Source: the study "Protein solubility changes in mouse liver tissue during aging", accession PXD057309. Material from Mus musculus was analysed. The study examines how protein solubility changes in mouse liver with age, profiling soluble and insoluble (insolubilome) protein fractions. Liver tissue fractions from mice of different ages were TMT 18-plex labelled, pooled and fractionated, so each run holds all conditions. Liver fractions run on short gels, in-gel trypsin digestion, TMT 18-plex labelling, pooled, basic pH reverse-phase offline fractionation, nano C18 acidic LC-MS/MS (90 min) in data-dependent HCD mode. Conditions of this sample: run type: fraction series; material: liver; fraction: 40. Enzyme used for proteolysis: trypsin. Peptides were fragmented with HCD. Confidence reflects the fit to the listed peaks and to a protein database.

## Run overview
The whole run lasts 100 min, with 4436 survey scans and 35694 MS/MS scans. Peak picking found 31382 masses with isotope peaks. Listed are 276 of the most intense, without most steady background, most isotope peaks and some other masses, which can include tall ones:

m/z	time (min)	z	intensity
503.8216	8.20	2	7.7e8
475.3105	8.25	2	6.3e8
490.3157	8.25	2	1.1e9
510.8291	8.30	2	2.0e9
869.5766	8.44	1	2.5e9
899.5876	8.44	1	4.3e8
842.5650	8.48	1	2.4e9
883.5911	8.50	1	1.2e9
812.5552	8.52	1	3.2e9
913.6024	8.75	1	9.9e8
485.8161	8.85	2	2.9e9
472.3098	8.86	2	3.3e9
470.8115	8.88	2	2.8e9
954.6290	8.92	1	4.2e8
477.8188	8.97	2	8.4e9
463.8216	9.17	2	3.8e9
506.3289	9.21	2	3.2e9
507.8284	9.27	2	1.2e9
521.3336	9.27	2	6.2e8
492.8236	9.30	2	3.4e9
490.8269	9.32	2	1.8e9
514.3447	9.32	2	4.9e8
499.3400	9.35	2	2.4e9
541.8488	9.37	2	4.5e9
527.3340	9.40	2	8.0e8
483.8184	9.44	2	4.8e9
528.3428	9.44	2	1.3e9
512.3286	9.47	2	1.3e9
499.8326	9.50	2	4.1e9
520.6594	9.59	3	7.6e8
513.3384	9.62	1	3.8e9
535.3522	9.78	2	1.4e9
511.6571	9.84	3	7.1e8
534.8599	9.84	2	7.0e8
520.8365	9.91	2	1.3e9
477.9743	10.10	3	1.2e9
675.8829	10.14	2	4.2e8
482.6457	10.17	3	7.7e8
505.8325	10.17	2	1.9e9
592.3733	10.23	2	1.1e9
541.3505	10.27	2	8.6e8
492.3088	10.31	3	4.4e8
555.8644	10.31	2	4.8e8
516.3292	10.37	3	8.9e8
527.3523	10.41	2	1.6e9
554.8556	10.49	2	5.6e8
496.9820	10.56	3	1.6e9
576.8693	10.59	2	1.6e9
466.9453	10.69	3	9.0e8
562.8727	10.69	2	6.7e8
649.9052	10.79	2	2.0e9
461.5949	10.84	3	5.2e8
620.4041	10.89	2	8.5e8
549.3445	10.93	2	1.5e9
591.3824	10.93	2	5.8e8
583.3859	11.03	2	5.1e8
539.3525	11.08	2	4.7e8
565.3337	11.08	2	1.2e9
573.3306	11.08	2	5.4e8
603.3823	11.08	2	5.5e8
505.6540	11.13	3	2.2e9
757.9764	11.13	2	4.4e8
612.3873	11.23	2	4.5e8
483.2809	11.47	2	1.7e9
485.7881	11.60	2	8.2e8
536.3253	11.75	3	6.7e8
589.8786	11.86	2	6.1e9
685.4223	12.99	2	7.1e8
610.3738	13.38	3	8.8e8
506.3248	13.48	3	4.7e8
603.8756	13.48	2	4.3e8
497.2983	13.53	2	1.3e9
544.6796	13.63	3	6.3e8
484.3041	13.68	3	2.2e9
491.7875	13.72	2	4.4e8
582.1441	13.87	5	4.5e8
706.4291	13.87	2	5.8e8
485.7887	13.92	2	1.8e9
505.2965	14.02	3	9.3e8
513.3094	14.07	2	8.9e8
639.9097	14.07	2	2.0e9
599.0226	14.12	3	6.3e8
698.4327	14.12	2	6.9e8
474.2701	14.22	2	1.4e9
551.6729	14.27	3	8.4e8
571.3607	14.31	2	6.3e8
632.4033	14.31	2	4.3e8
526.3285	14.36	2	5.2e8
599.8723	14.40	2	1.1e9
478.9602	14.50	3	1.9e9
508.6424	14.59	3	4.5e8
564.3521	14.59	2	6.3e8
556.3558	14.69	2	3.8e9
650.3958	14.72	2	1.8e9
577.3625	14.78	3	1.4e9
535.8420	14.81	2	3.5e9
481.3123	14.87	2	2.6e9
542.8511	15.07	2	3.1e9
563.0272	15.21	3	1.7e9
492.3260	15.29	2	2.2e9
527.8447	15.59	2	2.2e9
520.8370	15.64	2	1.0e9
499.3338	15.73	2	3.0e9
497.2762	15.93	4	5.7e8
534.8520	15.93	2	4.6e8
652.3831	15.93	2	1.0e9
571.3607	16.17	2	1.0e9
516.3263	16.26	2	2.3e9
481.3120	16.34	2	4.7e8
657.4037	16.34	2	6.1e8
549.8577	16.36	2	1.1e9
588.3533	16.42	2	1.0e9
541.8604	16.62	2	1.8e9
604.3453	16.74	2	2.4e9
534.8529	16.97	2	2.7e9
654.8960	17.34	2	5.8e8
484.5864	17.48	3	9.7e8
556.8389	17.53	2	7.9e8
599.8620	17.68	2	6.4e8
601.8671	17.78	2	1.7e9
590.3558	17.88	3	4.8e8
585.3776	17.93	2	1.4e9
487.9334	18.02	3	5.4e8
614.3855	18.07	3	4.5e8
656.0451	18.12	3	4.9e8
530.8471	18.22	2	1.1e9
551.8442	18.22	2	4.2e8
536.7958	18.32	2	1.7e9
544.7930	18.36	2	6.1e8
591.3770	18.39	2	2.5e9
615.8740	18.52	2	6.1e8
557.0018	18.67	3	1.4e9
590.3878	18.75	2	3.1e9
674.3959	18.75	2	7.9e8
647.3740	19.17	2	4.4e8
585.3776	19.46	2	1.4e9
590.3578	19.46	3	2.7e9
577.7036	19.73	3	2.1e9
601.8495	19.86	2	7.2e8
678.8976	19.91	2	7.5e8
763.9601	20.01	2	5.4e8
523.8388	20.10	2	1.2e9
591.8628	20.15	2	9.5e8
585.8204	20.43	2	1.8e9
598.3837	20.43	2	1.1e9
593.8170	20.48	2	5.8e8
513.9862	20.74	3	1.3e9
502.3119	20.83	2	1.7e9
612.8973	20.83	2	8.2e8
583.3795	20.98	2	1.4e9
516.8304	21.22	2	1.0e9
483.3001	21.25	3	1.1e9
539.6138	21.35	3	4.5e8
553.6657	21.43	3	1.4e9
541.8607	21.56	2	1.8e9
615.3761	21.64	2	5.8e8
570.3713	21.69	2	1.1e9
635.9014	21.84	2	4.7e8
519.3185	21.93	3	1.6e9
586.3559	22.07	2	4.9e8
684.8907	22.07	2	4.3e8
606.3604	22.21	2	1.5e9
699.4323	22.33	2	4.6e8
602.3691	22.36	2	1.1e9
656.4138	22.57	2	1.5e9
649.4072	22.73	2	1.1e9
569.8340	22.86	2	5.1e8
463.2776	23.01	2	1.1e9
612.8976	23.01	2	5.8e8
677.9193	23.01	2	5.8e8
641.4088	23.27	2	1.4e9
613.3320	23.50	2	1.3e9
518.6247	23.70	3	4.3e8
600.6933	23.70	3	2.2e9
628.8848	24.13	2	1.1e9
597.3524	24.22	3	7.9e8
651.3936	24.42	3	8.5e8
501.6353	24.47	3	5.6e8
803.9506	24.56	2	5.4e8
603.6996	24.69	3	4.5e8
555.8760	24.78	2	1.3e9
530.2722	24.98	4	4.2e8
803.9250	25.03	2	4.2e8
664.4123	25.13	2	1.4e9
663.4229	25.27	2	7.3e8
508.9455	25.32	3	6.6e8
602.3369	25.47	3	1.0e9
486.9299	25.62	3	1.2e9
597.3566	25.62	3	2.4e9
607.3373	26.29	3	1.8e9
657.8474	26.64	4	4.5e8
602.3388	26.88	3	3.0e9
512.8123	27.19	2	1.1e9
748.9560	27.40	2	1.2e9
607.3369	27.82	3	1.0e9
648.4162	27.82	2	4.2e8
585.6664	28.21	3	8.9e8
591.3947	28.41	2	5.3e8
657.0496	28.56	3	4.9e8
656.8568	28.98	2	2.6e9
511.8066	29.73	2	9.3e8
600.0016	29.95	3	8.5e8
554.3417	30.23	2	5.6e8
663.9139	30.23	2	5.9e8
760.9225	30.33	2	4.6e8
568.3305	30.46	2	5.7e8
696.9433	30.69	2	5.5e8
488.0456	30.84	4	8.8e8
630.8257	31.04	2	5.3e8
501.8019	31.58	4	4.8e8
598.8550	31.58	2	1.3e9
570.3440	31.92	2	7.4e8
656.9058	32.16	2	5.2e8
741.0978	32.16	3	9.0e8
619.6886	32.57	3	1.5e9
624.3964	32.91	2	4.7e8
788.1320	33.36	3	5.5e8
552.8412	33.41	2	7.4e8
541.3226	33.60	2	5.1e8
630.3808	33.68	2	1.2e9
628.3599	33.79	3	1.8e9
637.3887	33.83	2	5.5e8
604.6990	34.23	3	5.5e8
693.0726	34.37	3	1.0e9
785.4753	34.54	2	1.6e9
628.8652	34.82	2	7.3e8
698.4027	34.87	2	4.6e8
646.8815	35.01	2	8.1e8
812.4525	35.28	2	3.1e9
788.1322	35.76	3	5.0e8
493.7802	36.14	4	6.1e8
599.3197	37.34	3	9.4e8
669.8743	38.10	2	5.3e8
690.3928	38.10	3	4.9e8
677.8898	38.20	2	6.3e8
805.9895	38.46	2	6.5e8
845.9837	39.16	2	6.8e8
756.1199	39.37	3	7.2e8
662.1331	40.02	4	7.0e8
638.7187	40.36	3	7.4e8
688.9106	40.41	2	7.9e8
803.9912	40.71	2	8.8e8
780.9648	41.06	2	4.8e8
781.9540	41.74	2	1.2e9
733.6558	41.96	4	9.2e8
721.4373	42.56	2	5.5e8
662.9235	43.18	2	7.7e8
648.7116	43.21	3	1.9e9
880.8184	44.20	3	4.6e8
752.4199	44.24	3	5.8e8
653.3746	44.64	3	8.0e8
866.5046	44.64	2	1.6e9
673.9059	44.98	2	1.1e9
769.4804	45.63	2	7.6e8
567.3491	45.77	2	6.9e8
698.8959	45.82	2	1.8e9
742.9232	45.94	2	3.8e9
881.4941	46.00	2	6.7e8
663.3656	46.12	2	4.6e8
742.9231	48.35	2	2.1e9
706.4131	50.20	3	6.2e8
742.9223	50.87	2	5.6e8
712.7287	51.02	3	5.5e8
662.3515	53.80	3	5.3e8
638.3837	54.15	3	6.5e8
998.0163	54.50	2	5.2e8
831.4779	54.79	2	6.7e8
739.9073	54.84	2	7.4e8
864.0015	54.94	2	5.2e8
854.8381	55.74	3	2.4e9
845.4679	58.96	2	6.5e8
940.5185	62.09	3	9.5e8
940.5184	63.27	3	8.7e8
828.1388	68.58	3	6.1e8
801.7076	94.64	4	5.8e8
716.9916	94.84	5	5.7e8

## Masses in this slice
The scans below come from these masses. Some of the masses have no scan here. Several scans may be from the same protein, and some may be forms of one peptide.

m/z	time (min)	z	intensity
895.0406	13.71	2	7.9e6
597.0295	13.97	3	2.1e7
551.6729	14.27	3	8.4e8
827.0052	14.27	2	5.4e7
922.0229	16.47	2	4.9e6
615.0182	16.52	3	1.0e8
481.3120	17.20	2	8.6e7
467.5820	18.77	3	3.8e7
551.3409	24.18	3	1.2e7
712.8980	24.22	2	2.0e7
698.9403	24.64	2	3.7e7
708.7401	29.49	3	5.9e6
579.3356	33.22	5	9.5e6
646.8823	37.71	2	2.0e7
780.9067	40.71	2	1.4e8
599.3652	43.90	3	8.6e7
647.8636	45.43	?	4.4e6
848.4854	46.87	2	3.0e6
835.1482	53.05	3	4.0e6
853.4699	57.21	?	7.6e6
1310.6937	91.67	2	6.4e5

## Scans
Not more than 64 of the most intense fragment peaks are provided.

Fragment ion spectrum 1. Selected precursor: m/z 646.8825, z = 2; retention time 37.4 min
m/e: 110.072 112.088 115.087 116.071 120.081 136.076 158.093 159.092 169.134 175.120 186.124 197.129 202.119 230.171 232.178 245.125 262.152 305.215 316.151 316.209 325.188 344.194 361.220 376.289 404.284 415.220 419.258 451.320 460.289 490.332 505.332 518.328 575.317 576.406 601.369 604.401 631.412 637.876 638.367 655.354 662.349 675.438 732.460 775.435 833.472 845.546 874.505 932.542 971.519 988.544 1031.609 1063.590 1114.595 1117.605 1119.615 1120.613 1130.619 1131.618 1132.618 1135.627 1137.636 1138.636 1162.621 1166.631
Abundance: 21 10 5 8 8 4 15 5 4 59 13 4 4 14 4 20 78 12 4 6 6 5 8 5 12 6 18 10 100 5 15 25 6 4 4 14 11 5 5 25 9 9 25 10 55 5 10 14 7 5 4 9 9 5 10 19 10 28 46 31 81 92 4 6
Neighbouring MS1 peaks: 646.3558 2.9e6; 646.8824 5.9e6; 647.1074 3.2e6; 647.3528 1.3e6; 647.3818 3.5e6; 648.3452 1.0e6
Top hit: [+304.2071]-NVLSDVVSR (confident, 99%)
Protein: Aldehyde oxidase 3 (Aox3, G3X982)
Fragment annotation: 175.120 [y1]; 262.152 [y2]; 361.220 [y3]; 460.289 [y4]; 575.317 [y5]; 662.349 [y6]; 775.435 [y7]; 874.505 [y8]; 419.258 [b1]; 518.328 [b2]; 631.412 [b3]; 833.472 [b5]; 932.542 [b6]; 1031.609 [b7]; 158.093 [y1-NH3]; 245.125 [y2-NH3]; 344.194 [y3-NH3]; 490.332 [a2]; 637.876 [parent-H2O²⁺]; 638.367 [parent-NH3²⁺]; 316.151 [internal-LSD]; 415.220 [internal-VLSD]; 112.088 [immonium R-NH3]; 305.215 [cleaved tag]

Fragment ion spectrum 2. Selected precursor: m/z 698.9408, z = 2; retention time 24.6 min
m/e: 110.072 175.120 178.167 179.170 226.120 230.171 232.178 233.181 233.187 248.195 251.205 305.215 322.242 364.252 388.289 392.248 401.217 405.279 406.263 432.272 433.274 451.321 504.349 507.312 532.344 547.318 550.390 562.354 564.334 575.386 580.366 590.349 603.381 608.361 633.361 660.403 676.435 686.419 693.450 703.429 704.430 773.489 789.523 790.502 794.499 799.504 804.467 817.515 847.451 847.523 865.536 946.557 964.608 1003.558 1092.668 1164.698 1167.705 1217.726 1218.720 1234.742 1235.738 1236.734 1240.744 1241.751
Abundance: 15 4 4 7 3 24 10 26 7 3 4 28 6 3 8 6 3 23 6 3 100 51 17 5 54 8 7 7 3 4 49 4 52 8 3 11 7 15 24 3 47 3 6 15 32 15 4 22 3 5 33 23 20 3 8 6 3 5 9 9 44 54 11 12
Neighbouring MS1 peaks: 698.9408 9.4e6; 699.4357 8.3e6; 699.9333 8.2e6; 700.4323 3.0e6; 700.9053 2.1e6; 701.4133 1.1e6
Top hit: [+304.2071]-QVATIEK[+304.2071] (confident, 99%)
Protein: Serine/threonine-protein kinase TAO3 (Taok3, Q8BYC6)
Fragment annotation: 451.321 [y1]; 580.366 [y2]; 693.450 [y3]; 794.499 [y4]; 865.536 [y5]; 964.608 [y6]; 433.274 [b1]; 532.344 [b2]; 603.381 [b3]; 704.430 [b4]; 817.515 [b5]; 946.557 [b6]; 562.354 [y2-H2O]; 847.523 [y5-H2O]; 686.419 [b4-H2O]; 799.504 [b5-H2O]; 405.279 [a1]; 504.349 [a2]; 575.386 [a3]; 676.435 [a4]; 789.523 [a5]; 305.215 [cleaved tag]

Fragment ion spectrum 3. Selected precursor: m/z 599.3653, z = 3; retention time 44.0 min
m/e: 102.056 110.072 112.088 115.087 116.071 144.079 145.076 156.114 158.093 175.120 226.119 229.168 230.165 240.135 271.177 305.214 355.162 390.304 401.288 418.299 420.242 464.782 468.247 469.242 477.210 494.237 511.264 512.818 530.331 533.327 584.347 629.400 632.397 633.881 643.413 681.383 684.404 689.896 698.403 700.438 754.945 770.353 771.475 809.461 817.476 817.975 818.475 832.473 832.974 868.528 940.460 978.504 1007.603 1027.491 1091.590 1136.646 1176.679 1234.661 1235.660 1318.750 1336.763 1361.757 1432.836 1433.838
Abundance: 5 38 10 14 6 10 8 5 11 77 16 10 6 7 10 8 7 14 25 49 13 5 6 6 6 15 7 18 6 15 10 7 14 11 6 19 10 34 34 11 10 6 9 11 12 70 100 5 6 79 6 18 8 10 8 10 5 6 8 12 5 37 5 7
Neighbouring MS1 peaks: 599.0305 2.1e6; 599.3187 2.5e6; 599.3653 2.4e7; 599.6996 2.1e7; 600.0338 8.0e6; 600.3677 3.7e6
Top hit: [+304.2071]-IPQERPAAVELLR (confident, 99%)
Protein: Serine/threonine-protein kinase TAO3 (Taok3, Q8BYC6)
Fragment annotation: 175.120 [y1]; 401.288 [y3]; 530.331 [y4]; 629.400 [y5]; 700.438 [y6]; 771.475 [y7]; 868.528 [y8]; 512.818 [y9²⁺]; 689.896 [y12²⁺]; 418.299 [b1]; 643.413 [b3]; 464.782 [b5²⁺]; 584.347 [b8²⁺]; 633.881 [b9²⁺]; 698.403 [b10²⁺]; 754.945 [b11²⁺]; 158.093 [y1-NH3]; 271.177 [y2-NH3]; 1136.646 [y10-NH3]; 1361.757 [y12-NH3]; 681.383 [y12-NH3²⁺]; 1007.603 [b6-H2O]; 390.304 [a1]; 226.119 [internal-PQ]; 240.135 [internal-PAA]; 355.162 [internal-PQE]; 468.247 [internal-PAAVE]; 511.264 [internal-PQER]; 102.056 [immonium E]; 112.088 [immonium R-NH3]; 305.214 [cleaved tag]
Probably co-isolated: [+304.2071]-DIVHSGLAYTMER [z=3] - 533.327 [b2]; 632.397 [b3]; 770.353 [y6]; 940.460 [y8]; 1027.491 [y9]

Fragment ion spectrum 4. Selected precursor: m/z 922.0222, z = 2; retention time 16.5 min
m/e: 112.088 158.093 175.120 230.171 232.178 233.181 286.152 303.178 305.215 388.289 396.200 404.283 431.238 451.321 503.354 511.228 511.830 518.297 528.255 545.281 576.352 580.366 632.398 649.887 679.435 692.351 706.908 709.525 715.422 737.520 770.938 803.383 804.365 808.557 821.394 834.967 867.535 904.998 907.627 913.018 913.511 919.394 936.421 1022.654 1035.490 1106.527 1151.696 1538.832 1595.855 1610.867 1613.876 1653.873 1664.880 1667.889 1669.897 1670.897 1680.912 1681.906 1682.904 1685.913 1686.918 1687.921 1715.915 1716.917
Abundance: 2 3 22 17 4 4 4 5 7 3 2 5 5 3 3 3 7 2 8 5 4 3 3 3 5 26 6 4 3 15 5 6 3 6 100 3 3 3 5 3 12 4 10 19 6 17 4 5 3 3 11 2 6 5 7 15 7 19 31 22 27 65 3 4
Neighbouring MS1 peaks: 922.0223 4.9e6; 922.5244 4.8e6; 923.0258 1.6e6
Top hit: [+304.2071]-K[+304.2071]AVDEFNQQR (confident, 99%)
Protein: Aldehyde oxidase 3 (Aox3, G3X982)
Fragment annotation: 175.120 [y1]; 303.178 [y2]; 431.238 [y3]; 545.281 [y4]; 692.351 [y5]; 821.394 [y6]; 936.421 [y7]; 1035.490 [y8]; 1106.527 [y9]; 737.520 [b1]; 808.557 [b2]; 907.627 [b3]; 1022.654 [b4]; 1151.696 [b5]; 576.352 [b5²⁺]; 649.887 [b6²⁺]; 706.908 [b7²⁺]; 770.938 [b8²⁺]; 834.967 [b9²⁺]; 158.093 [y1-NH3]; 286.152 [y2-NH3]; 528.255 [y4-NH3]; 803.383 [y6-H2O]; 804.365 [y6-NH3]; 919.394 [y7-NH3]; 709.525 [a1]; 913.018 [parent-H2O²⁺]; 913.511 [parent-NH3²⁺]; 112.088 [immonium R-NH3]; 305.215 [cleaved tag]

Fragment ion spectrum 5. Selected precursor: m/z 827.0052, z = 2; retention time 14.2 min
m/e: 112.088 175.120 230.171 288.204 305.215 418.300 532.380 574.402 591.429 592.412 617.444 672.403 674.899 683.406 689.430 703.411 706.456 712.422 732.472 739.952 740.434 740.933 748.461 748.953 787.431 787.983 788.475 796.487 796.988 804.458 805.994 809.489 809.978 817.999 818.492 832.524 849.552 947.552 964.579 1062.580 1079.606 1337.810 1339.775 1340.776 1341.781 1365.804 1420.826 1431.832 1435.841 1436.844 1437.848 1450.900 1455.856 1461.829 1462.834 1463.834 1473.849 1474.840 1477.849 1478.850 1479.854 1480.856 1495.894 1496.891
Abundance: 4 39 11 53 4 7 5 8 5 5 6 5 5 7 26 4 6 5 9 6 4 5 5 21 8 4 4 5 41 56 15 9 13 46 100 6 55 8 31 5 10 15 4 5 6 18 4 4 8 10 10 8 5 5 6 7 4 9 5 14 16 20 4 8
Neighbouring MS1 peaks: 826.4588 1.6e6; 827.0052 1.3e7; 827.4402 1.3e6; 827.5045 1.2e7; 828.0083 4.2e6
Top hit: [+304.2071]-LRDDK[+304.2071]ELR (confident, 99%)
Protein: Fumarylacetoacetase (Fah, P35505)
Fragment annotation: 175.120 [y1]; 288.204 [y2]; 849.552 [y4]; 964.579 [y5]; 1079.606 [y6]; 418.300 [b1]; 574.402 [b2]; 689.430 [b3]; 804.458 [b4]; 1365.804 [b6]; 683.406 [b6²⁺]; 739.952 [b7²⁺]; 832.524 [y4-NH3]; 947.552 [y5-NH3]; 1062.580 [y6-NH3]; 672.403 [b3-NH3]; 787.431 [b4-NH3]; 674.899 [b6-NH3²⁺]; 1337.810 [a6]; 817.999 [parent-H2O²⁺]; 818.492 [parent-NH3²⁺]; 112.088 [immonium R-NH3]; 305.215 [cleaved tag]

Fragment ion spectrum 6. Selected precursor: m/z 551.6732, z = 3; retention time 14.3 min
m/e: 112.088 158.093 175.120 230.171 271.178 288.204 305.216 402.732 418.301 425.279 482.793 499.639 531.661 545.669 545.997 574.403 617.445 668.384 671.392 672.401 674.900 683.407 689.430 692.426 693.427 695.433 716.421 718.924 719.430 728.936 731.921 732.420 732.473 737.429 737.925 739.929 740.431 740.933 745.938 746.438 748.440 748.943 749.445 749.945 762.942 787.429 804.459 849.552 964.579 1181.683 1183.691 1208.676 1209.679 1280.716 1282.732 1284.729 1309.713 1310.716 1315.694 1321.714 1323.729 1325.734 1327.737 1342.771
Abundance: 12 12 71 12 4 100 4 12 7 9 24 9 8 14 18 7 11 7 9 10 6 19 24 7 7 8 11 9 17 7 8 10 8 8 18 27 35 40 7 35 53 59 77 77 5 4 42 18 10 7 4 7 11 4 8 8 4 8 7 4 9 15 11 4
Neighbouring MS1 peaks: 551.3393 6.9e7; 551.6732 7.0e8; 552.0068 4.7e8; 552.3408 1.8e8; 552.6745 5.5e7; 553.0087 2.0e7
The same neutral mass as scan 5, in a different charge state and at about the same time. The peaks in common include scan 5's b2, b3, b4, b6²⁺, y1, y2, y4 and y5.
Top hit: [+304.2071]-LRDDK[+304.2071]ELR (confident, 99%)
Protein: Fumarylacetoacetase (Fah, P35505)
Fragment annotation: 175.120 [y1]; 288.204 [y2]; 849.552 [y4]; 425.279 [y4²⁺]; 964.579 [y5]; 482.793 [y5²⁺]; 418.301 [b1]; 574.403 [b2]; 689.430 [b3]; 804.459 [b4]; 402.732 [b4²⁺]; 683.407 [b6²⁺]; 158.093 [y1-NH3]; 271.178 [y2-NH3]; 672.401 [b3-NH3]; 787.429 [b4-NH3]; 545.669 [parent-H2O³⁺]; 545.997 [parent-NH3³⁺]; 112.088 [immonium R-NH3]; 305.216 [cleaved tag]

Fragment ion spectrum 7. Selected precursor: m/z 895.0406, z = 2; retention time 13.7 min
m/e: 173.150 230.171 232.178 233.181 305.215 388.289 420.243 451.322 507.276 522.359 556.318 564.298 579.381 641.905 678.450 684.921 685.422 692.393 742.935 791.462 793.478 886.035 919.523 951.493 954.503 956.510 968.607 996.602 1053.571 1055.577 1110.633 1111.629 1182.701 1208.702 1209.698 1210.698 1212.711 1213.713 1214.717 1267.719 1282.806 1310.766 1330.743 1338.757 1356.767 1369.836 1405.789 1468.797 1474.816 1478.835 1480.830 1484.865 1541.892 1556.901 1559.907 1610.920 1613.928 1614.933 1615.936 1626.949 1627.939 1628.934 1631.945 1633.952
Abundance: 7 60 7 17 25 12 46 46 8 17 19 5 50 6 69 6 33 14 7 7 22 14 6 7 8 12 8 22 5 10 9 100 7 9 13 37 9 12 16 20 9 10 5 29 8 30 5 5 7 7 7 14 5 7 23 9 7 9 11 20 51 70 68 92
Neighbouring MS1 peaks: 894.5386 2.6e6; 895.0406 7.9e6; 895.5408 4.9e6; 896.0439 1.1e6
Top hit: [+304.2071]-DSGK[+304.2071]DVGAK[+304.2071] (confident, 99%)
Protein: Phenylalanine--tRNA ligase beta subunit (Farsb, Q9WUA2)
Fragment annotation: 451.322 [y1]; 522.359 [y2]; 579.381 [y3]; 678.450 [y4]; 793.478 [y5]; 1282.806 [y7]; 641.905 [y7²⁺]; 1369.836 [y8]; 685.422 [y8²⁺]; 420.243 [b1]; 507.276 [b2]; 564.298 [b3]; 996.602 [b4]; 1111.629 [b5]; 556.318 [b5²⁺]; 1210.698 [b6]; 1267.719 [b7]; 1338.757 [b8]; 968.607 [a4]; 1182.701 [a6]; 1310.766 [a8]; 886.035 [parent-H2O²⁺]; 692.393 [internal-SGK[+304.2071]D]; 305.215 [cleaved tag]

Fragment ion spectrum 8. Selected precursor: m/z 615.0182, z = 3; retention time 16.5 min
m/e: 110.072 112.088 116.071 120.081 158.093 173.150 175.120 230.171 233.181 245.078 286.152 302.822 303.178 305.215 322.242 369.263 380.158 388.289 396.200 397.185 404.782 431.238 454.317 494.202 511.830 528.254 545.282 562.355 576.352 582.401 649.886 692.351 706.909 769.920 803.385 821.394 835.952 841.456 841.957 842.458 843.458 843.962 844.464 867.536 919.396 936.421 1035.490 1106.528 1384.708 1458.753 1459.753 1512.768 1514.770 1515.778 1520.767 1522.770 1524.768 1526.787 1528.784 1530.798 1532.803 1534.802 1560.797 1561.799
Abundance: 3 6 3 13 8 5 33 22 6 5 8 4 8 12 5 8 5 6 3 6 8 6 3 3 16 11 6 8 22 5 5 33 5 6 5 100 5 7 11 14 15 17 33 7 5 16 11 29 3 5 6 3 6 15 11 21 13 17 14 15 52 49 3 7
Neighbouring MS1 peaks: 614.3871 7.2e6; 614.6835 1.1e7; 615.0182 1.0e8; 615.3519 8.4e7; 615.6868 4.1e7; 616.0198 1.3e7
Same neutral mass as scan 4, in a different charge state and at about the same time. The peaks in common include that scan's y2, y3, y4, y5, y6, y7, y8 and y9.
Top hit: [+304.2071]-K[+304.2071]AVDEFNQQR (confident, 99%)
Protein: Aldehyde oxidase 3 (Aox3, G3X982)
Fragment annotation: 175.120 [y1]; 303.178 [y2]; 431.238 [y3]; 545.282 [y4]; 692.351 [y5]; 821.394 [y6]; 936.421 [y7]; 1035.490 [y8]; 1106.528 [y9]; 369.263 [b1²⁺]; 404.782 [b2²⁺]; 454.317 [b3²⁺]; 511.830 [b4²⁺]; 576.352 [b5²⁺]; 649.886 [b6²⁺]; 706.909 [b7²⁺]; 158.093 [y1-NH3]; 286.152 [y2-NH3]; 528.254 [y4-NH3]; 803.385 [y6-H2O]; 919.396 [y7-NH3]; 245.078 [internal-DE]; 112.088 [immonium R-NH3]; 120.081 [immonium F]; 305.215 [cleaved tag]

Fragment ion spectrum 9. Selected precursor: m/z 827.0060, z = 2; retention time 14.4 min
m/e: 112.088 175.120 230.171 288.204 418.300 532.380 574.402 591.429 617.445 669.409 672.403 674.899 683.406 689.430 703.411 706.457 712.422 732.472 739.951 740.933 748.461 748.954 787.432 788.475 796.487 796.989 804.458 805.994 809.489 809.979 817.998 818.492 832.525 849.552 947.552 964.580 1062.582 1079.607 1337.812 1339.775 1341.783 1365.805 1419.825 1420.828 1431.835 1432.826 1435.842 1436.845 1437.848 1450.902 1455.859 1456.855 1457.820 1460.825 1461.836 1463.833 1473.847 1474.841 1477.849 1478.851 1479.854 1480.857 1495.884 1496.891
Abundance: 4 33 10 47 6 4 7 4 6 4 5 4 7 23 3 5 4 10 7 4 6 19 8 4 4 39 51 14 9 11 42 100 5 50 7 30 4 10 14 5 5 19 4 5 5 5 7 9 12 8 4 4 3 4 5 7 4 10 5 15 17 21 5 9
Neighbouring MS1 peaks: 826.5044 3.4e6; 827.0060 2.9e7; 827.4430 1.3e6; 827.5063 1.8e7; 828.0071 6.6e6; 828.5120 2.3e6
Same neutral mass as scan 6, in a different charge state and at about the same time. Shared peaks include scan 6's b2, b3, b4, b6²⁺, y1, y2, y4 and y5.
Top hit: [+304.2071]-LRDDK[+304.2071]ELR (confident, 99%)
Protein: Fumarylacetoacetase (Fah, P35505)
Fragment annotation: 175.120 [y1]; 288.204 [y2]; 849.552 [y4]; 964.580 [y5]; 1079.607 [y6]; 418.300 [b1]; 574.402 [b2]; 689.430 [b3]; 804.458 [b4]; 1365.805 [b6]; 683.406 [b6²⁺]; 739.951 [b7²⁺]; 832.525 [y4-NH3]; 947.552 [y5-NH3]; 1062.582 [y6-NH3]; 672.403 [b3-NH3]; 787.432 [b4-NH3]; 674.899 [b6-NH3²⁺]; 1337.812 [a6]; 817.998 [parent-H2O²⁺]; 818.492 [parent-NH3²⁺]; 112.088 [immonium R-NH3]

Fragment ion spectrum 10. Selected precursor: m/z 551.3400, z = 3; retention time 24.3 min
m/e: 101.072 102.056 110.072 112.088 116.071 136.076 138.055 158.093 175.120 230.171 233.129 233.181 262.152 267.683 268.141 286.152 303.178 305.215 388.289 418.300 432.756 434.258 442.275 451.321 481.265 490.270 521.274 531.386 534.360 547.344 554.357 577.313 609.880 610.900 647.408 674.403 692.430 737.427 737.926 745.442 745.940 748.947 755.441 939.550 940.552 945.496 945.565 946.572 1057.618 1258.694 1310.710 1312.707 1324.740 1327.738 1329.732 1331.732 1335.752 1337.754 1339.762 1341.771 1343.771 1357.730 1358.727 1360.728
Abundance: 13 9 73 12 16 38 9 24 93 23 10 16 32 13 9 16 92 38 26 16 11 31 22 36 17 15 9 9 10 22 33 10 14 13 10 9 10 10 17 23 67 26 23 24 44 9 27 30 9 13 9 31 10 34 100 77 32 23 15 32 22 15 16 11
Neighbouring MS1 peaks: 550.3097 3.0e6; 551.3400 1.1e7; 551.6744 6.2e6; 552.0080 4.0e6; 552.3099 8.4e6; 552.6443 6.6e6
Top hit: [+304.2071]-ELQK[+304.2071]LEQR (confident, 99%)
Protein: Serine/threonine-protein kinase TAO3 (Taok3, Q8BYC6)
Fragment annotation: 175.120 [y1]; 303.178 [y2]; 609.880 [y7²⁺]; 434.258 [b1]; 547.344 [b2]; 554.357 [b4²⁺]; 610.900 [b5²⁺]; 158.093 [y1-NH3]; 286.152 [y2-NH3]; 647.408 [a3]; 101.072 [immonium Q]; 102.056 [immonium E]; 112.088 [immonium R-NH3]; 305.215 [cleaved tag]

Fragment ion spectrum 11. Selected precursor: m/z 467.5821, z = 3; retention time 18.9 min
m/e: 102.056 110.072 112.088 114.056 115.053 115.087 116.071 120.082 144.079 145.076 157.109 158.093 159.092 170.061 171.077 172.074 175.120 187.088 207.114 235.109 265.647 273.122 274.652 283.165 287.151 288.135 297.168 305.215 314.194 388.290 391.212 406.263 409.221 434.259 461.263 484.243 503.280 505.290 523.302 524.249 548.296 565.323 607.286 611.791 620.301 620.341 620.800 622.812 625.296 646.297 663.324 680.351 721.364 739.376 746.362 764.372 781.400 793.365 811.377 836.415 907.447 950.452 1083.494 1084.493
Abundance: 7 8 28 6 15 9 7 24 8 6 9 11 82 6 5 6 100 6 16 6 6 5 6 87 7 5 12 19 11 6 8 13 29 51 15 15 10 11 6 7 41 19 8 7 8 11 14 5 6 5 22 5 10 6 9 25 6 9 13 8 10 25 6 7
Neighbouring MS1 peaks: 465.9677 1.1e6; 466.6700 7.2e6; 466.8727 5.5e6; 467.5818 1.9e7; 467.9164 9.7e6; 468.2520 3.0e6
Top hit: [+304.2071]-EWTDSFRR (confident, 99%)
Protein: Serine/threonine-protein kinase TAO3 (Taok3, Q8BYC6)
Fragment annotation: 175.120 [y1]; 565.323 [y4]; 283.165 [y4²⁺]; 680.351 [y5]; 781.400 [y6]; 484.243 [y7²⁺]; 434.259 [b1]; 620.341 [b2]; 836.415 [b4]; 157.109 [y1-H2O]; 158.093 [y1-NH3]; 314.194 [y2-NH3]; 461.263 [y3-NH3]; 548.296 [y4-NH3]; 274.652 [y4-NH3²⁺]; 663.324 [y5-NH3]; 764.372 [y6-NH3]; 950.452 [y7-NH3]; 406.263 [a1]; 207.114 [internal-SF-CO]; 235.109 [internal-SF]; 288.135 [internal-WT]; 391.212 [internal-SFR]; 102.056 [immonium E]; 112.088 [immonium R-NH3]; 120.082 [immonium F]; 159.092 [immonium W]; 305.215 [cleaved tag]

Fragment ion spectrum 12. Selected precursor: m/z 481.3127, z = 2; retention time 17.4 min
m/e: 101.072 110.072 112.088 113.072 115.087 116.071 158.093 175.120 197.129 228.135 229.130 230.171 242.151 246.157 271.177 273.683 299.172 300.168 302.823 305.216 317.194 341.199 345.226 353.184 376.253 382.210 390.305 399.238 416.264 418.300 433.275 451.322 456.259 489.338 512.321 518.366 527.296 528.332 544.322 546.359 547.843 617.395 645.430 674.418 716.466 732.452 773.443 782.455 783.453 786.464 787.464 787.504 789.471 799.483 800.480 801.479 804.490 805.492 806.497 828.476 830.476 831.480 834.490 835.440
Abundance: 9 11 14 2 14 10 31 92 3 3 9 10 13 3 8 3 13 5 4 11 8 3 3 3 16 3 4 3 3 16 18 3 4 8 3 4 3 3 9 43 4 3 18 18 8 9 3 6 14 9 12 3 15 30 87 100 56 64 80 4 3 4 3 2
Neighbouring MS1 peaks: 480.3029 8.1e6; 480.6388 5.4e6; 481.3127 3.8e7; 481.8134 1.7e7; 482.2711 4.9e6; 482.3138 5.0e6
Top hit: [+304.2071]-LAGAGLR (possible, 45%) / [+304.2071]-LAGALGR (unlikely, 25%)
The order of two neighbouring residues is in doubt.
Fragment annotation (top candidate): 175.120 [y1]; 345.226 [y3]; 416.264 [y4]; 544.322 [y6]; 418.300 [b1]; 489.338 [b2]; 546.359 [b3]; 617.395 [b4]; 674.418 [b5]; 787.504 [b6]; 158.093 [y1-NH3]; 271.177 [y2-NH3]; 399.238 [y4-NH3]; 456.259 [y5-NH3]; 527.296 [y6-NH3]; 390.305 [a1]; 518.366 [a3]; 242.151 [internal-AGL]; 299.172 [internal-GAGL]; 112.088 [immonium R-NH3]; 305.216 [cleaved tag]

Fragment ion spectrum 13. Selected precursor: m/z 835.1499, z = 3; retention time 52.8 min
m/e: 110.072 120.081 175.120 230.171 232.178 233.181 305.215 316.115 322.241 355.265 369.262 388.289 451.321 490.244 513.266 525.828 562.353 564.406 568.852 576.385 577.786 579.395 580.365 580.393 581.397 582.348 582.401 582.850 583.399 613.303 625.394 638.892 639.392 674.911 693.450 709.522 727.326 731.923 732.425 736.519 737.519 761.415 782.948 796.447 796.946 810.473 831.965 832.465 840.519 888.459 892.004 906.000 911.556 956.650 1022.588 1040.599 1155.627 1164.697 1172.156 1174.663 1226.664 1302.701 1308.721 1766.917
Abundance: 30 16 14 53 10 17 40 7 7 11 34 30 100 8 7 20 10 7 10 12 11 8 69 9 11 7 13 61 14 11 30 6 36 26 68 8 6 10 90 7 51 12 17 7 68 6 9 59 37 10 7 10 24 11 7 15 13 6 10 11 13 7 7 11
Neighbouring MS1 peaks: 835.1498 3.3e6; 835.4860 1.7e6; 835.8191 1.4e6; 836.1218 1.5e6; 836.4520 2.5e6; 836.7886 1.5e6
Top hit: [+304.2071]-K[+304.2071]PSENLADEAFLEK[+304.2071] (confident, 99%)
Protein: Uncharacterized aarF domain-containing protein kinase 2 (Adck2, Q6NSR3)
Fragment annotation: 451.321 [y1]; 580.365 [y2]; 693.450 [y3]; 840.519 [y4]; 911.556 [y5]; 1040.599 [y6]; 1155.627 [y7]; 1226.664 [y8]; 1766.917 [y13]; 737.519 [b1]; 369.262 [b1²⁺]; 525.828 [b4²⁺]; 1164.697 [b5]; 582.850 [b5²⁺]; 639.392 [b6²⁺]; 674.911 [b7²⁺]; 732.425 [b8²⁺]; 796.946 [b9²⁺]; 832.465 [b10²⁺]; 906.000 [b11²⁺]; 562.353 [y2-H2O]; 1022.588 [y6-H2O]; 709.522 [a1]; 316.115 [internal-ADE]; 120.081 [immonium F]; 305.215 [cleaved tag]

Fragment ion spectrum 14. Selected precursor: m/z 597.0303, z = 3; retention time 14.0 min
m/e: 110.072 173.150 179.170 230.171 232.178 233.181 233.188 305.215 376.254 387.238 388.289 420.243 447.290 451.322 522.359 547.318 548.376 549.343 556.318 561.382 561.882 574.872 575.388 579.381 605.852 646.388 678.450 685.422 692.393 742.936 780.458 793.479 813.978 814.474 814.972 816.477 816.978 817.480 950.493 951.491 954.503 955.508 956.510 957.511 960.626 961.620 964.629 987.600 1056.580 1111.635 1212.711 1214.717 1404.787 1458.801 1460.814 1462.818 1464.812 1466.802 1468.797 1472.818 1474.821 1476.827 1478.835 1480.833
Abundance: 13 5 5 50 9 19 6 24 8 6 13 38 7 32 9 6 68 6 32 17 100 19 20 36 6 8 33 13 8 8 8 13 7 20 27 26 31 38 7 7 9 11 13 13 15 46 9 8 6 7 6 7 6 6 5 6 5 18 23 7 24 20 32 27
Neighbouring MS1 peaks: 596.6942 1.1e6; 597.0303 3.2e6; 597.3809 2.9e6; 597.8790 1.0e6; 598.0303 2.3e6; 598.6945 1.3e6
Same neutral mass as scan 7, at another charge and at about the same time. Recurring here: that scan's b5, b5²⁺, y1, y2, y3, y4, y5 and y8²⁺.
Top hit: [+304.2071]-DSGK[+304.2071]DVGAK[+304.2071] (confident, 99%)
Protein: Phenylalanine--tRNA ligase beta subunit (Farsb, Q9WUA2)
Fragment annotation: 451.322 [y1]; 522.359 [y2]; 579.381 [y3]; 678.450 [y4]; 793.479 [y5]; 685.422 [y8²⁺]; 420.243 [b1]; 1111.635 [b5]; 556.318 [b5²⁺]; 605.852 [b6²⁺]; 547.318 [b5-H2O²⁺]; 305.215 [cleaved tag]

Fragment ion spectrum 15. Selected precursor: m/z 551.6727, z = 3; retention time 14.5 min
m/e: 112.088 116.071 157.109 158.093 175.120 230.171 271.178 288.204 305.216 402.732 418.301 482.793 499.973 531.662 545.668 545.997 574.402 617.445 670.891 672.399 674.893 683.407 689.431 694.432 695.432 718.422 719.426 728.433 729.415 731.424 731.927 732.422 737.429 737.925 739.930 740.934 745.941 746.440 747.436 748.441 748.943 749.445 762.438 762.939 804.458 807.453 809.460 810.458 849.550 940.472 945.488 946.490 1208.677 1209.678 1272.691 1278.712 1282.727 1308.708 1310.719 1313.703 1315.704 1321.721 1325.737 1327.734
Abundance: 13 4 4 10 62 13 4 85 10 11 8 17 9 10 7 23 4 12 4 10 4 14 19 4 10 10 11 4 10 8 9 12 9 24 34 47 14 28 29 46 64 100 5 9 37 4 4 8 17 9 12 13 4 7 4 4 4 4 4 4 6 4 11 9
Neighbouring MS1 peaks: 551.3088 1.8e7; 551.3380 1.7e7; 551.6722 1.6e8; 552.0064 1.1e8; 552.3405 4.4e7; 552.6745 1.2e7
Same neutral mass as scan 5, at another charge and at about the same time. The peaks in common include scan 5's b1, b2, b3, b4, b6²⁺, y1, y2 and y4.
Top hit: [+304.2071]-LRDDK[+304.2071]ELR (confident, 99%)
Protein: Fumarylacetoacetase (Fah, P35505)
Fragment annotation: 175.120 [y1]; 288.204 [y2]; 849.550 [y4]; 482.793 [y5²⁺]; 418.301 [b1]; 574.402 [b2]; 689.431 [b3]; 804.458 [b4]; 402.732 [b4²⁺]; 683.407 [b6²⁺]; 157.109 [y1-H2O]; 158.093 [y1-NH3]; 271.178 [y2-NH3]; 672.399 [b3-NH3]; 674.893 [b6-NH3²⁺]; 545.668 [parent-H2O³⁺]; 545.997 [parent-NH3³⁺]; 112.088 [immonium R-NH3]; 305.216 [cleaved tag]

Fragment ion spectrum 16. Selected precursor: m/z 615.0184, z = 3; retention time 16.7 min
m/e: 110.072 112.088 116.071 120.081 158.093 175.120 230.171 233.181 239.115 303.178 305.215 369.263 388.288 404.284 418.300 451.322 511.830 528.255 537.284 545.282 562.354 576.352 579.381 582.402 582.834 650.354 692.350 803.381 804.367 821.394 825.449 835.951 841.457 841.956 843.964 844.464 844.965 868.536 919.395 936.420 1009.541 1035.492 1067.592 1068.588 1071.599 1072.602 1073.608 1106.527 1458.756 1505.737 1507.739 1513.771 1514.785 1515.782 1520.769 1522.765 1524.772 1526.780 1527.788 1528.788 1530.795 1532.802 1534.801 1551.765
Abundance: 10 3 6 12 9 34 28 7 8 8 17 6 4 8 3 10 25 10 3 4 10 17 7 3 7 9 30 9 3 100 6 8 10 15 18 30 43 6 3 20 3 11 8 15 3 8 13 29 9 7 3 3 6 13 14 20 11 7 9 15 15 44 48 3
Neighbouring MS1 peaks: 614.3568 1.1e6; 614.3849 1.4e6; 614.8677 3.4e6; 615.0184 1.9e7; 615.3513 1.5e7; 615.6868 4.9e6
The same precursor as scan 8 and at about the same time. Recurring here: scan 8's y1, y2, y4, y5, y6, y7, y8 and y9.
Top hit: [+304.2071]-K[+304.2071]AVDEFNQQR (confident, 99%)
Protein: Aldehyde oxidase 3 (Aox3, G3X982)
Fragment annotation: 175.120 [y1]; 303.178 [y2]; 545.282 [y4]; 692.350 [y5]; 821.394 [y6]; 936.420 [y7]; 1035.492 [y8]; 1106.527 [y9]; 369.263 [b1²⁺]; 511.830 [b4²⁺]; 576.352 [b5²⁺]; 158.093 [y1-NH3]; 528.255 [y4-NH3]; 803.381 [y6-H2O]; 804.367 [y6-NH3]; 919.395 [y7-NH3]; 112.088 [immonium R-NH3]; 120.081 [immonium F]; 305.215 [cleaved tag]

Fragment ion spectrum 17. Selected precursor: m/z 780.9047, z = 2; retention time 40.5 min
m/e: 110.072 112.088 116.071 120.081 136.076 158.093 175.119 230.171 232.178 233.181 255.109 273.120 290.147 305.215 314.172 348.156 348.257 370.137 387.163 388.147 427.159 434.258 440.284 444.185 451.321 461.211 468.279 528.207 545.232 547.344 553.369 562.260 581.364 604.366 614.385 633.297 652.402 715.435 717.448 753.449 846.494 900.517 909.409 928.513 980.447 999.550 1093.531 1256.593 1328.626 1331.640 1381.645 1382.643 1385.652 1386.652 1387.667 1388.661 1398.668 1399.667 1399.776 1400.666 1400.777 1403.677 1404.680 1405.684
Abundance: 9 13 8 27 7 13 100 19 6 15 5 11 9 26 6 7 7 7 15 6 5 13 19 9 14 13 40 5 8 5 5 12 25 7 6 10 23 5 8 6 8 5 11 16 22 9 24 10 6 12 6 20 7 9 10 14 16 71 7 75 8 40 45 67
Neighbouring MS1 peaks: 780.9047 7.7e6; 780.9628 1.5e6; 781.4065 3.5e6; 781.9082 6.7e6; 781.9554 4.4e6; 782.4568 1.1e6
Top hit: [+304.2071]-YLAEFATGNDR (confident, 99%)
Protein: 14-3-3 protein epsilon (Ywhae, P62259)
Fragment annotation: 175.119 [y1]; 290.147 [y2]; 461.211 [y4]; 562.260 [y5]; 633.297 [y6]; 909.409 [y8]; 980.447 [y9]; 1093.531 [y10]; 468.279 [b1]; 581.364 [b2]; 652.402 [b3]; 928.513 [b5]; 999.550 [b6]; 158.093 [y1-NH3]; 273.120 [y2-NH3]; 387.163 [y3-NH3]; 444.185 [y4-NH3]; 545.232 [y5-NH3]; 440.284 [a1]; 553.369 [a2]; 900.517 [a5]; 314.172 [internal-LAE]; 348.156 [internal-AEF]; 388.147 [internal-TGND]; 112.088 [immonium R-NH3]; 120.081 [immonium F]; 136.076 [immonium Y]; 305.215 [cleaved tag]
Probably co-isolated: [+304.2071]-ELGLETYK[+304.2071] [z=2] - 451.321 [y1]; 547.344 [b2]; 604.366 [b3]; 614.385 [y2]; 715.435 [y3]; 717.448 [b4]; 846.494 [b5]

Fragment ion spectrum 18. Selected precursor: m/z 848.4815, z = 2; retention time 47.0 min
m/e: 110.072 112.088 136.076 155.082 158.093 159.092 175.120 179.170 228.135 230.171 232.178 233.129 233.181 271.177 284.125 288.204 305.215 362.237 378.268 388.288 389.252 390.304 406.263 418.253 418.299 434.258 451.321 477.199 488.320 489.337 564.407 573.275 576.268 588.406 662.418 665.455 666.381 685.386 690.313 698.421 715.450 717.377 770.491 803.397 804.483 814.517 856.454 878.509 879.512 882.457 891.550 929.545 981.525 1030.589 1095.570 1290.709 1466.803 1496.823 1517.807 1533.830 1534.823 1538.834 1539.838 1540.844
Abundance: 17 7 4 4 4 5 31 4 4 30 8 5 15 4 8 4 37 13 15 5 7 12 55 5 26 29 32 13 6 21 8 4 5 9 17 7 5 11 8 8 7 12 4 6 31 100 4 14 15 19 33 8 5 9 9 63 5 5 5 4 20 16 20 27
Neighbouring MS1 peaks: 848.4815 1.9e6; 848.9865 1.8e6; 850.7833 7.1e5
Top hit: [+304.2071]-TPYTDVNIVTIR (probable, 90%)
Protein: Isocitrate dehydrogenase [NAD] subunit alpha, mitochondrial (Idh3a, Q9D6R2)
Fragment annotation: 175.120 [y1]; 288.204 [y2]; 389.252 [y3]; 488.320 [y4]; 715.450 [y6]; 814.517 [y7]; 929.545 [y8]; 1030.589 [y9]; 1290.709 [y11]; 406.263 [b1]; 666.381 [b3]; 882.457 [b5]; 981.525 [b6]; 1095.570 [b7]; 158.093 [y1-NH3]; 271.177 [y2-NH3]; 698.421 [y6-NH3]; 378.268 [a1]; 477.199 [internal-PYTD]; 576.268 [internal-PYTDV]; 690.313 [internal-PYTDVN]; 112.088 [immonium R-NH3]; 136.076 [immonium Y]; 305.215 [cleaved tag]

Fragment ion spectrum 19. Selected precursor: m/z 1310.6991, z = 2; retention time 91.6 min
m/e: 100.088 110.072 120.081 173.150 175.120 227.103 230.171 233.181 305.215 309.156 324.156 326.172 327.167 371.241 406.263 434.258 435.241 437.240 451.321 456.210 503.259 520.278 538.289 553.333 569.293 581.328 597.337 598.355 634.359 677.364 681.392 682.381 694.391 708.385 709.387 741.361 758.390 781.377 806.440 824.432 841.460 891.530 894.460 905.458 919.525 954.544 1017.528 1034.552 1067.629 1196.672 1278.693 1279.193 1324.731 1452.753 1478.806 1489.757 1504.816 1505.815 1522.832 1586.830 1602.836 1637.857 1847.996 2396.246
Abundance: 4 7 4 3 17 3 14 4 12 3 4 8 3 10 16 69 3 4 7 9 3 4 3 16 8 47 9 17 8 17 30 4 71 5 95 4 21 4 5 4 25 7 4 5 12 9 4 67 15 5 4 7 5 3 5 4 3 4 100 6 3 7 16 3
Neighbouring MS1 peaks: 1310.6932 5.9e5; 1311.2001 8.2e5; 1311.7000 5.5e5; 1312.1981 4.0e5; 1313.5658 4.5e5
Top hit: [+304.2071]-EFQPLDPTQELIFPPELM[+15.9949]R (confident, 99%)
Protein: Aldehyde oxidase 3 (Aox3, G3X982)
Fragment annotation: 175.120 [y1]; 435.241 [y3]; 758.390 [y6]; 905.458 [y7]; 1586.830 [y13]; 434.258 [b1]; 581.328 [b2]; 709.387 [b3]; 806.440 [b4]; 919.525 [b5]; 1034.552 [b6]; 1489.757 [b10]; 1602.836 [b11]; 371.241 [y3-CH4SO]; 597.337 [y5-CH4SO]; 694.391 [y6-CH4SO]; 741.361 [y6-NH3]; 841.460 [y7-CH4SO]; 954.544 [y8-CH4SO]; 1067.629 [y9-CH4SO]; 1196.672 [y10-CH4SO]; 1324.731 [y11-CH4SO]; 1522.832 [y13-CH4SO]; 1637.857 [y14-CH4SO]; 1847.996 [y16-CH4SO]; 1017.528 [b6-NH3]; 406.263 [a1]; 553.333 [a2]; 681.392 [a3]; 891.530 [a5]; 1278.693 [parent-CH4SO²⁺]; 227.103 [internal-PE]; 309.156 [internal-PTQ-H2O]; 324.156 [internal-PPE]; 326.172 [internal-PLD]; 327.167 [internal-PTQ]; 437.240 [internal-PPEL]; 456.210 [internal-PTQE]; 569.293 [internal-PTQEL]; 682.381 [internal-PTQELI]; 120.081 [immonium F]; 305.215 [cleaved tag]; 1279.193 [parent-CH4SO²⁺ isotope]

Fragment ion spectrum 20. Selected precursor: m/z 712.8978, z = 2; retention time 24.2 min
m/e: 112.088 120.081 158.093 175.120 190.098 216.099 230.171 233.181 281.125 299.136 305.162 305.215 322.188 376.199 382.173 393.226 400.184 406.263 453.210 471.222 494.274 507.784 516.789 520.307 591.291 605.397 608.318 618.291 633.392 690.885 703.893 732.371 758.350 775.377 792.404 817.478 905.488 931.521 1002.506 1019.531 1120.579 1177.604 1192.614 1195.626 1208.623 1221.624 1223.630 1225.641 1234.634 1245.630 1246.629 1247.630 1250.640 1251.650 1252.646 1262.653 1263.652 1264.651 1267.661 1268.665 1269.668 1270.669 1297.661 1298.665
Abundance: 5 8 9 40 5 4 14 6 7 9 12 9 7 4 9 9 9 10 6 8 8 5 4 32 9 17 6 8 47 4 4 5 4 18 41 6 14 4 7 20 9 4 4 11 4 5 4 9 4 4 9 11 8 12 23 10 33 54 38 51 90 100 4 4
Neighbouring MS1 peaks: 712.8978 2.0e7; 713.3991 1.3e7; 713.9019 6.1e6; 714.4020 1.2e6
Top hit: [+304.2071]-TNLPSNTAFR (confident, 99%)
Protein: Aldehyde oxidase 3 (Aox3, G3X982) (or a close relative)
Fragment annotation: 175.120 [y1]; 322.188 [y2]; 393.226 [y3]; 494.274 [y4]; 608.318 [y5]; 792.404 [y7]; 905.488 [y8]; 1019.531 [y9]; 406.263 [b1]; 520.307 [b2]; 633.392 [b3]; 817.478 [b5]; 931.521 [b6]; 158.093 [y1-NH3]; 305.162 [y2-NH3]; 376.199 [y3-NH3]; 591.291 [y5-NH3]; 775.377 [y7-NH3]; 1002.506 [y9-NH3]; 605.397 [a3]; 703.893 [parent-H2O²⁺]; 281.125 [internal-PSN-H2O]; 299.136 [internal-PSN]; 400.184 [internal-PSNT]; 471.222 [internal-PSNTA]; 618.291 [internal-PSNTAF]; 112.088 [immonium R-NH3]; 120.081 [immonium F]; 305.215 [cleaved tag]

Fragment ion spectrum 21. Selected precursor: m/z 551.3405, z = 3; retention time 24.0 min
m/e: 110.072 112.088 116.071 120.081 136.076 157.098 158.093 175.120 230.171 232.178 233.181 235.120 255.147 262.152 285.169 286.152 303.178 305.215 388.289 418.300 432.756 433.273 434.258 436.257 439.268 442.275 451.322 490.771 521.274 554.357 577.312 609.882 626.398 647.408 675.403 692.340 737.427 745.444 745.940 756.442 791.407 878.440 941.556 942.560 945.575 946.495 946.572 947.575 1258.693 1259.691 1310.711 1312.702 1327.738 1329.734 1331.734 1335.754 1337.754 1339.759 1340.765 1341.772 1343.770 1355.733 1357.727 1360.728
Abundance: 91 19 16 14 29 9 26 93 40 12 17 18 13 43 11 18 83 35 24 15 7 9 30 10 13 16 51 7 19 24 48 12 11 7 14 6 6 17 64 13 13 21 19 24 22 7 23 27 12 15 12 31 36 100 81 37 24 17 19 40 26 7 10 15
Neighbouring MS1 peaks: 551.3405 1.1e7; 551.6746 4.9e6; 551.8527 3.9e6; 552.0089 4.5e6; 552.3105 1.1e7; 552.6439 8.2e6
The same precursor as scan 10 and at about the same time. Shared peaks include scan 10's b1, b4²⁺, y1, y2 and y7²⁺.
Top hit: [+304.2071]-ELQK[+304.2071]LEQR (confident, 98%)
Protein: Serine/threonine-protein kinase TAO3 (Taok3, Q8BYC6)
Fragment annotation: 175.120 [y1]; 303.178 [y2]; 609.882 [y7²⁺]; 434.258 [b1]; 675.403 [b3]; 554.357 [b4²⁺]; 158.093 [y1-NH3]; 285.169 [y2-H2O]; 286.152 [y2-NH3]; 647.408 [a3]; 112.088 [immonium R-NH3]; 305.215 [cleaved tag]

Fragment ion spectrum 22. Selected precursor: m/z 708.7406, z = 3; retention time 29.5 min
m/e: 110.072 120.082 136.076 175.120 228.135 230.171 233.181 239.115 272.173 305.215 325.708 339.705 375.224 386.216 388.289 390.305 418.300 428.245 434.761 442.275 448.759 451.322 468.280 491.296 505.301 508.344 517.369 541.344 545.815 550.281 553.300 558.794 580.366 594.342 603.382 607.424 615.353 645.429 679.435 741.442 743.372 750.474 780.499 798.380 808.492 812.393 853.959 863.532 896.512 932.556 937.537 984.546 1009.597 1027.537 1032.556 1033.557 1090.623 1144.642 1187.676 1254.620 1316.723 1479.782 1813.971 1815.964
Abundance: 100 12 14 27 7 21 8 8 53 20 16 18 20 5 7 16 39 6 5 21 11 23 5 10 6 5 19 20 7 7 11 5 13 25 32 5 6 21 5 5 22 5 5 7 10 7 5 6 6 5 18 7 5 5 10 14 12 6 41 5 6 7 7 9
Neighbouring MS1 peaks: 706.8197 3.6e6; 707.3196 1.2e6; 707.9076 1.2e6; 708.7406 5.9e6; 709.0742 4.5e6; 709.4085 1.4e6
Top hit: [+304.2071]-LVQYEPPQEEK[+304.2071]R (confident, 99%)
Protein: c-Myc-binding protein (Mycbp, Q9EQS3)
Fragment annotation: 175.120 [y1]; 607.424 [y2]; 1090.623 [y6]; 545.815 [y6²⁺]; 1187.676 [y7]; 594.342 [y7²⁺]; 1316.723 [y8]; 1479.782 [y9]; 853.959 [y11²⁺]; 418.300 [b1]; 517.369 [b2]; 645.429 [b3]; 808.492 [b4]; 937.537 [b5]; 390.305 [a1]; 780.499 [a4]; 136.076 [immonium Y]; 305.215 [cleaved tag]

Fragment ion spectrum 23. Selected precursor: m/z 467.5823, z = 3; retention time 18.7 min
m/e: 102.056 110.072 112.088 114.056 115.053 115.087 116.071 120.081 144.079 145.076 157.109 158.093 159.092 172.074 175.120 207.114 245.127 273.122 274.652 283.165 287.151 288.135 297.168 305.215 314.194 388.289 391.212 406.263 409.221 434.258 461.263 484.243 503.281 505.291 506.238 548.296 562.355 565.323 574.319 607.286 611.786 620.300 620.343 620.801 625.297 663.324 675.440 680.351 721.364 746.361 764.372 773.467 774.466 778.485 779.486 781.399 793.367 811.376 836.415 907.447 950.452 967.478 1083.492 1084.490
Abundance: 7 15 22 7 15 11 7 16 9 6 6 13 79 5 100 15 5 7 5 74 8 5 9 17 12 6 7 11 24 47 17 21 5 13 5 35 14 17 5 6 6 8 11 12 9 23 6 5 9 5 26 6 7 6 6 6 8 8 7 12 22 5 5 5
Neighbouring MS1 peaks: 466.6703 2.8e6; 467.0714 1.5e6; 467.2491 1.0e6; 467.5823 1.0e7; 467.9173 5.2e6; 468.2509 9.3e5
Same precursor as scan 11 and at about the same time. Recurring here: scan 11's b2, b4, y1, y4, y4²⁺, y5, y6 and y7²⁺.
Top hit: [+304.2071]-EWTDSFRR (confident, 99%)
Protein: Serine/threonine-protein kinase TAO3 (Taok3, Q8BYC6)
Fragment annotation: 175.120 [y1]; 565.323 [y4]; 283.165 [y4²⁺]; 680.351 [y5]; 781.399 [y6]; 967.478 [y7]; 484.243 [y7²⁺]; 434.258 [b1]; 620.343 [b2]; 836.415 [b4]; 157.109 [y1-H2O]; 158.093 [y1-NH3]; 314.194 [y2-NH3]; 461.263 [y3-NH3]; 548.296 [y4-NH3]; 274.652 [y4-NH3²⁺]; 663.324 [y5-NH3]; 764.372 [y6-NH3]; 950.452 [y7-NH3]; 406.263 [a1]; 288.135 [internal-WT]; 391.212 [internal-SFR]; 506.238 [internal-DSFR]; 102.056 [immonium E]; 112.088 [immonium R-NH3]; 120.081 [immonium F]; 159.092 [immonium W]; 305.215 [cleaved tag]

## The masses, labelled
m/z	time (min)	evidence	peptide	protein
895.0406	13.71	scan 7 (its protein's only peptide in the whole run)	[+304.2071]-DSGK[+304.2071]DVGAK[+304.2071]	Farsb (rests on one peptide)
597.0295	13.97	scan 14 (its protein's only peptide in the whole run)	[+304.2071]-DSGK[+304.2071]DVGAK[+304.2071]	Farsb (rests on one peptide)
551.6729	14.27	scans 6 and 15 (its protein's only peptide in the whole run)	[+304.2071]-LRDDK[+304.2071]ELR	Fah (rests on one peptide)
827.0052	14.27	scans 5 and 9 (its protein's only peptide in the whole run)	[+304.2071]-LRDDK[+304.2071]ELR	Fah (rests on one peptide)
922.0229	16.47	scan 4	[+304.2071]-K[+304.2071]AVDEFNQQR	Aox3
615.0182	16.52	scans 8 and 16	[+304.2071]-K[+304.2071]AVDEFNQQR	Aox3
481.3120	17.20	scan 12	[+304.2071]-LAGAGLR (only a guess)	-
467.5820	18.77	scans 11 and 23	[+304.2071]-EWTDSFRR	Taok3
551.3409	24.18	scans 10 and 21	[+304.2071]-ELQK[+304.2071]LEQR	Taok3
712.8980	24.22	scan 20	[+304.2071]-TNLPSNTAFR	Aox3 (or a close relative)
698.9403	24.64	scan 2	[+304.2071]-QVATIEK[+304.2071]	Taok3
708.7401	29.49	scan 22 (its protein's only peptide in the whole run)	[+304.2071]-LVQYEPPQEEK[+304.2071]R	Mycbp (rests on one peptide)
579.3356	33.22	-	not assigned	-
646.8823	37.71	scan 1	[+304.2071]-NVLSDVVSR	Aox3
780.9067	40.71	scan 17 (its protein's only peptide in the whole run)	[+304.2071]-YLAEFATGNDR	Ywhae (rests on one peptide)
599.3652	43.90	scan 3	[+304.2071]-IPQERPAAVELLR	Taok3
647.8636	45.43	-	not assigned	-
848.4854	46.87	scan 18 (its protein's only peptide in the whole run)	[+304.2071]-TPYTDVNIVTIR	Idh3a (rests on one peptide)
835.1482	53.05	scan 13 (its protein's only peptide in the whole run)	[+304.2071]-K[+304.2071]PSENLADEAFLEK[+304.2071]	Adck2 (rests on one peptide)
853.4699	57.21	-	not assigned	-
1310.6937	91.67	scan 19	[+304.2071]-EFQPLDPTQELIFPPELM[+15.9949]R	Aox3

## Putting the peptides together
- Scans 1, 4, 8, 16, 19 and 20: 4 peptides of Aldehyde oxidase 3 (Aox3, G3X982). These scans cover residues 206-224, 317-325, 908-917 and 987-996 of its 1335 residues. 1 of the peptides could also come from a close relative.
- Scans 2, 3, 10, 11, 21 and 23: 4 peptides of Serine/threonine-protein kinase TAO3 (Taok3, Q8BYC6). These scans cover residues 245-252, 261-273, 515-521 and 827-834 of its 898 residues.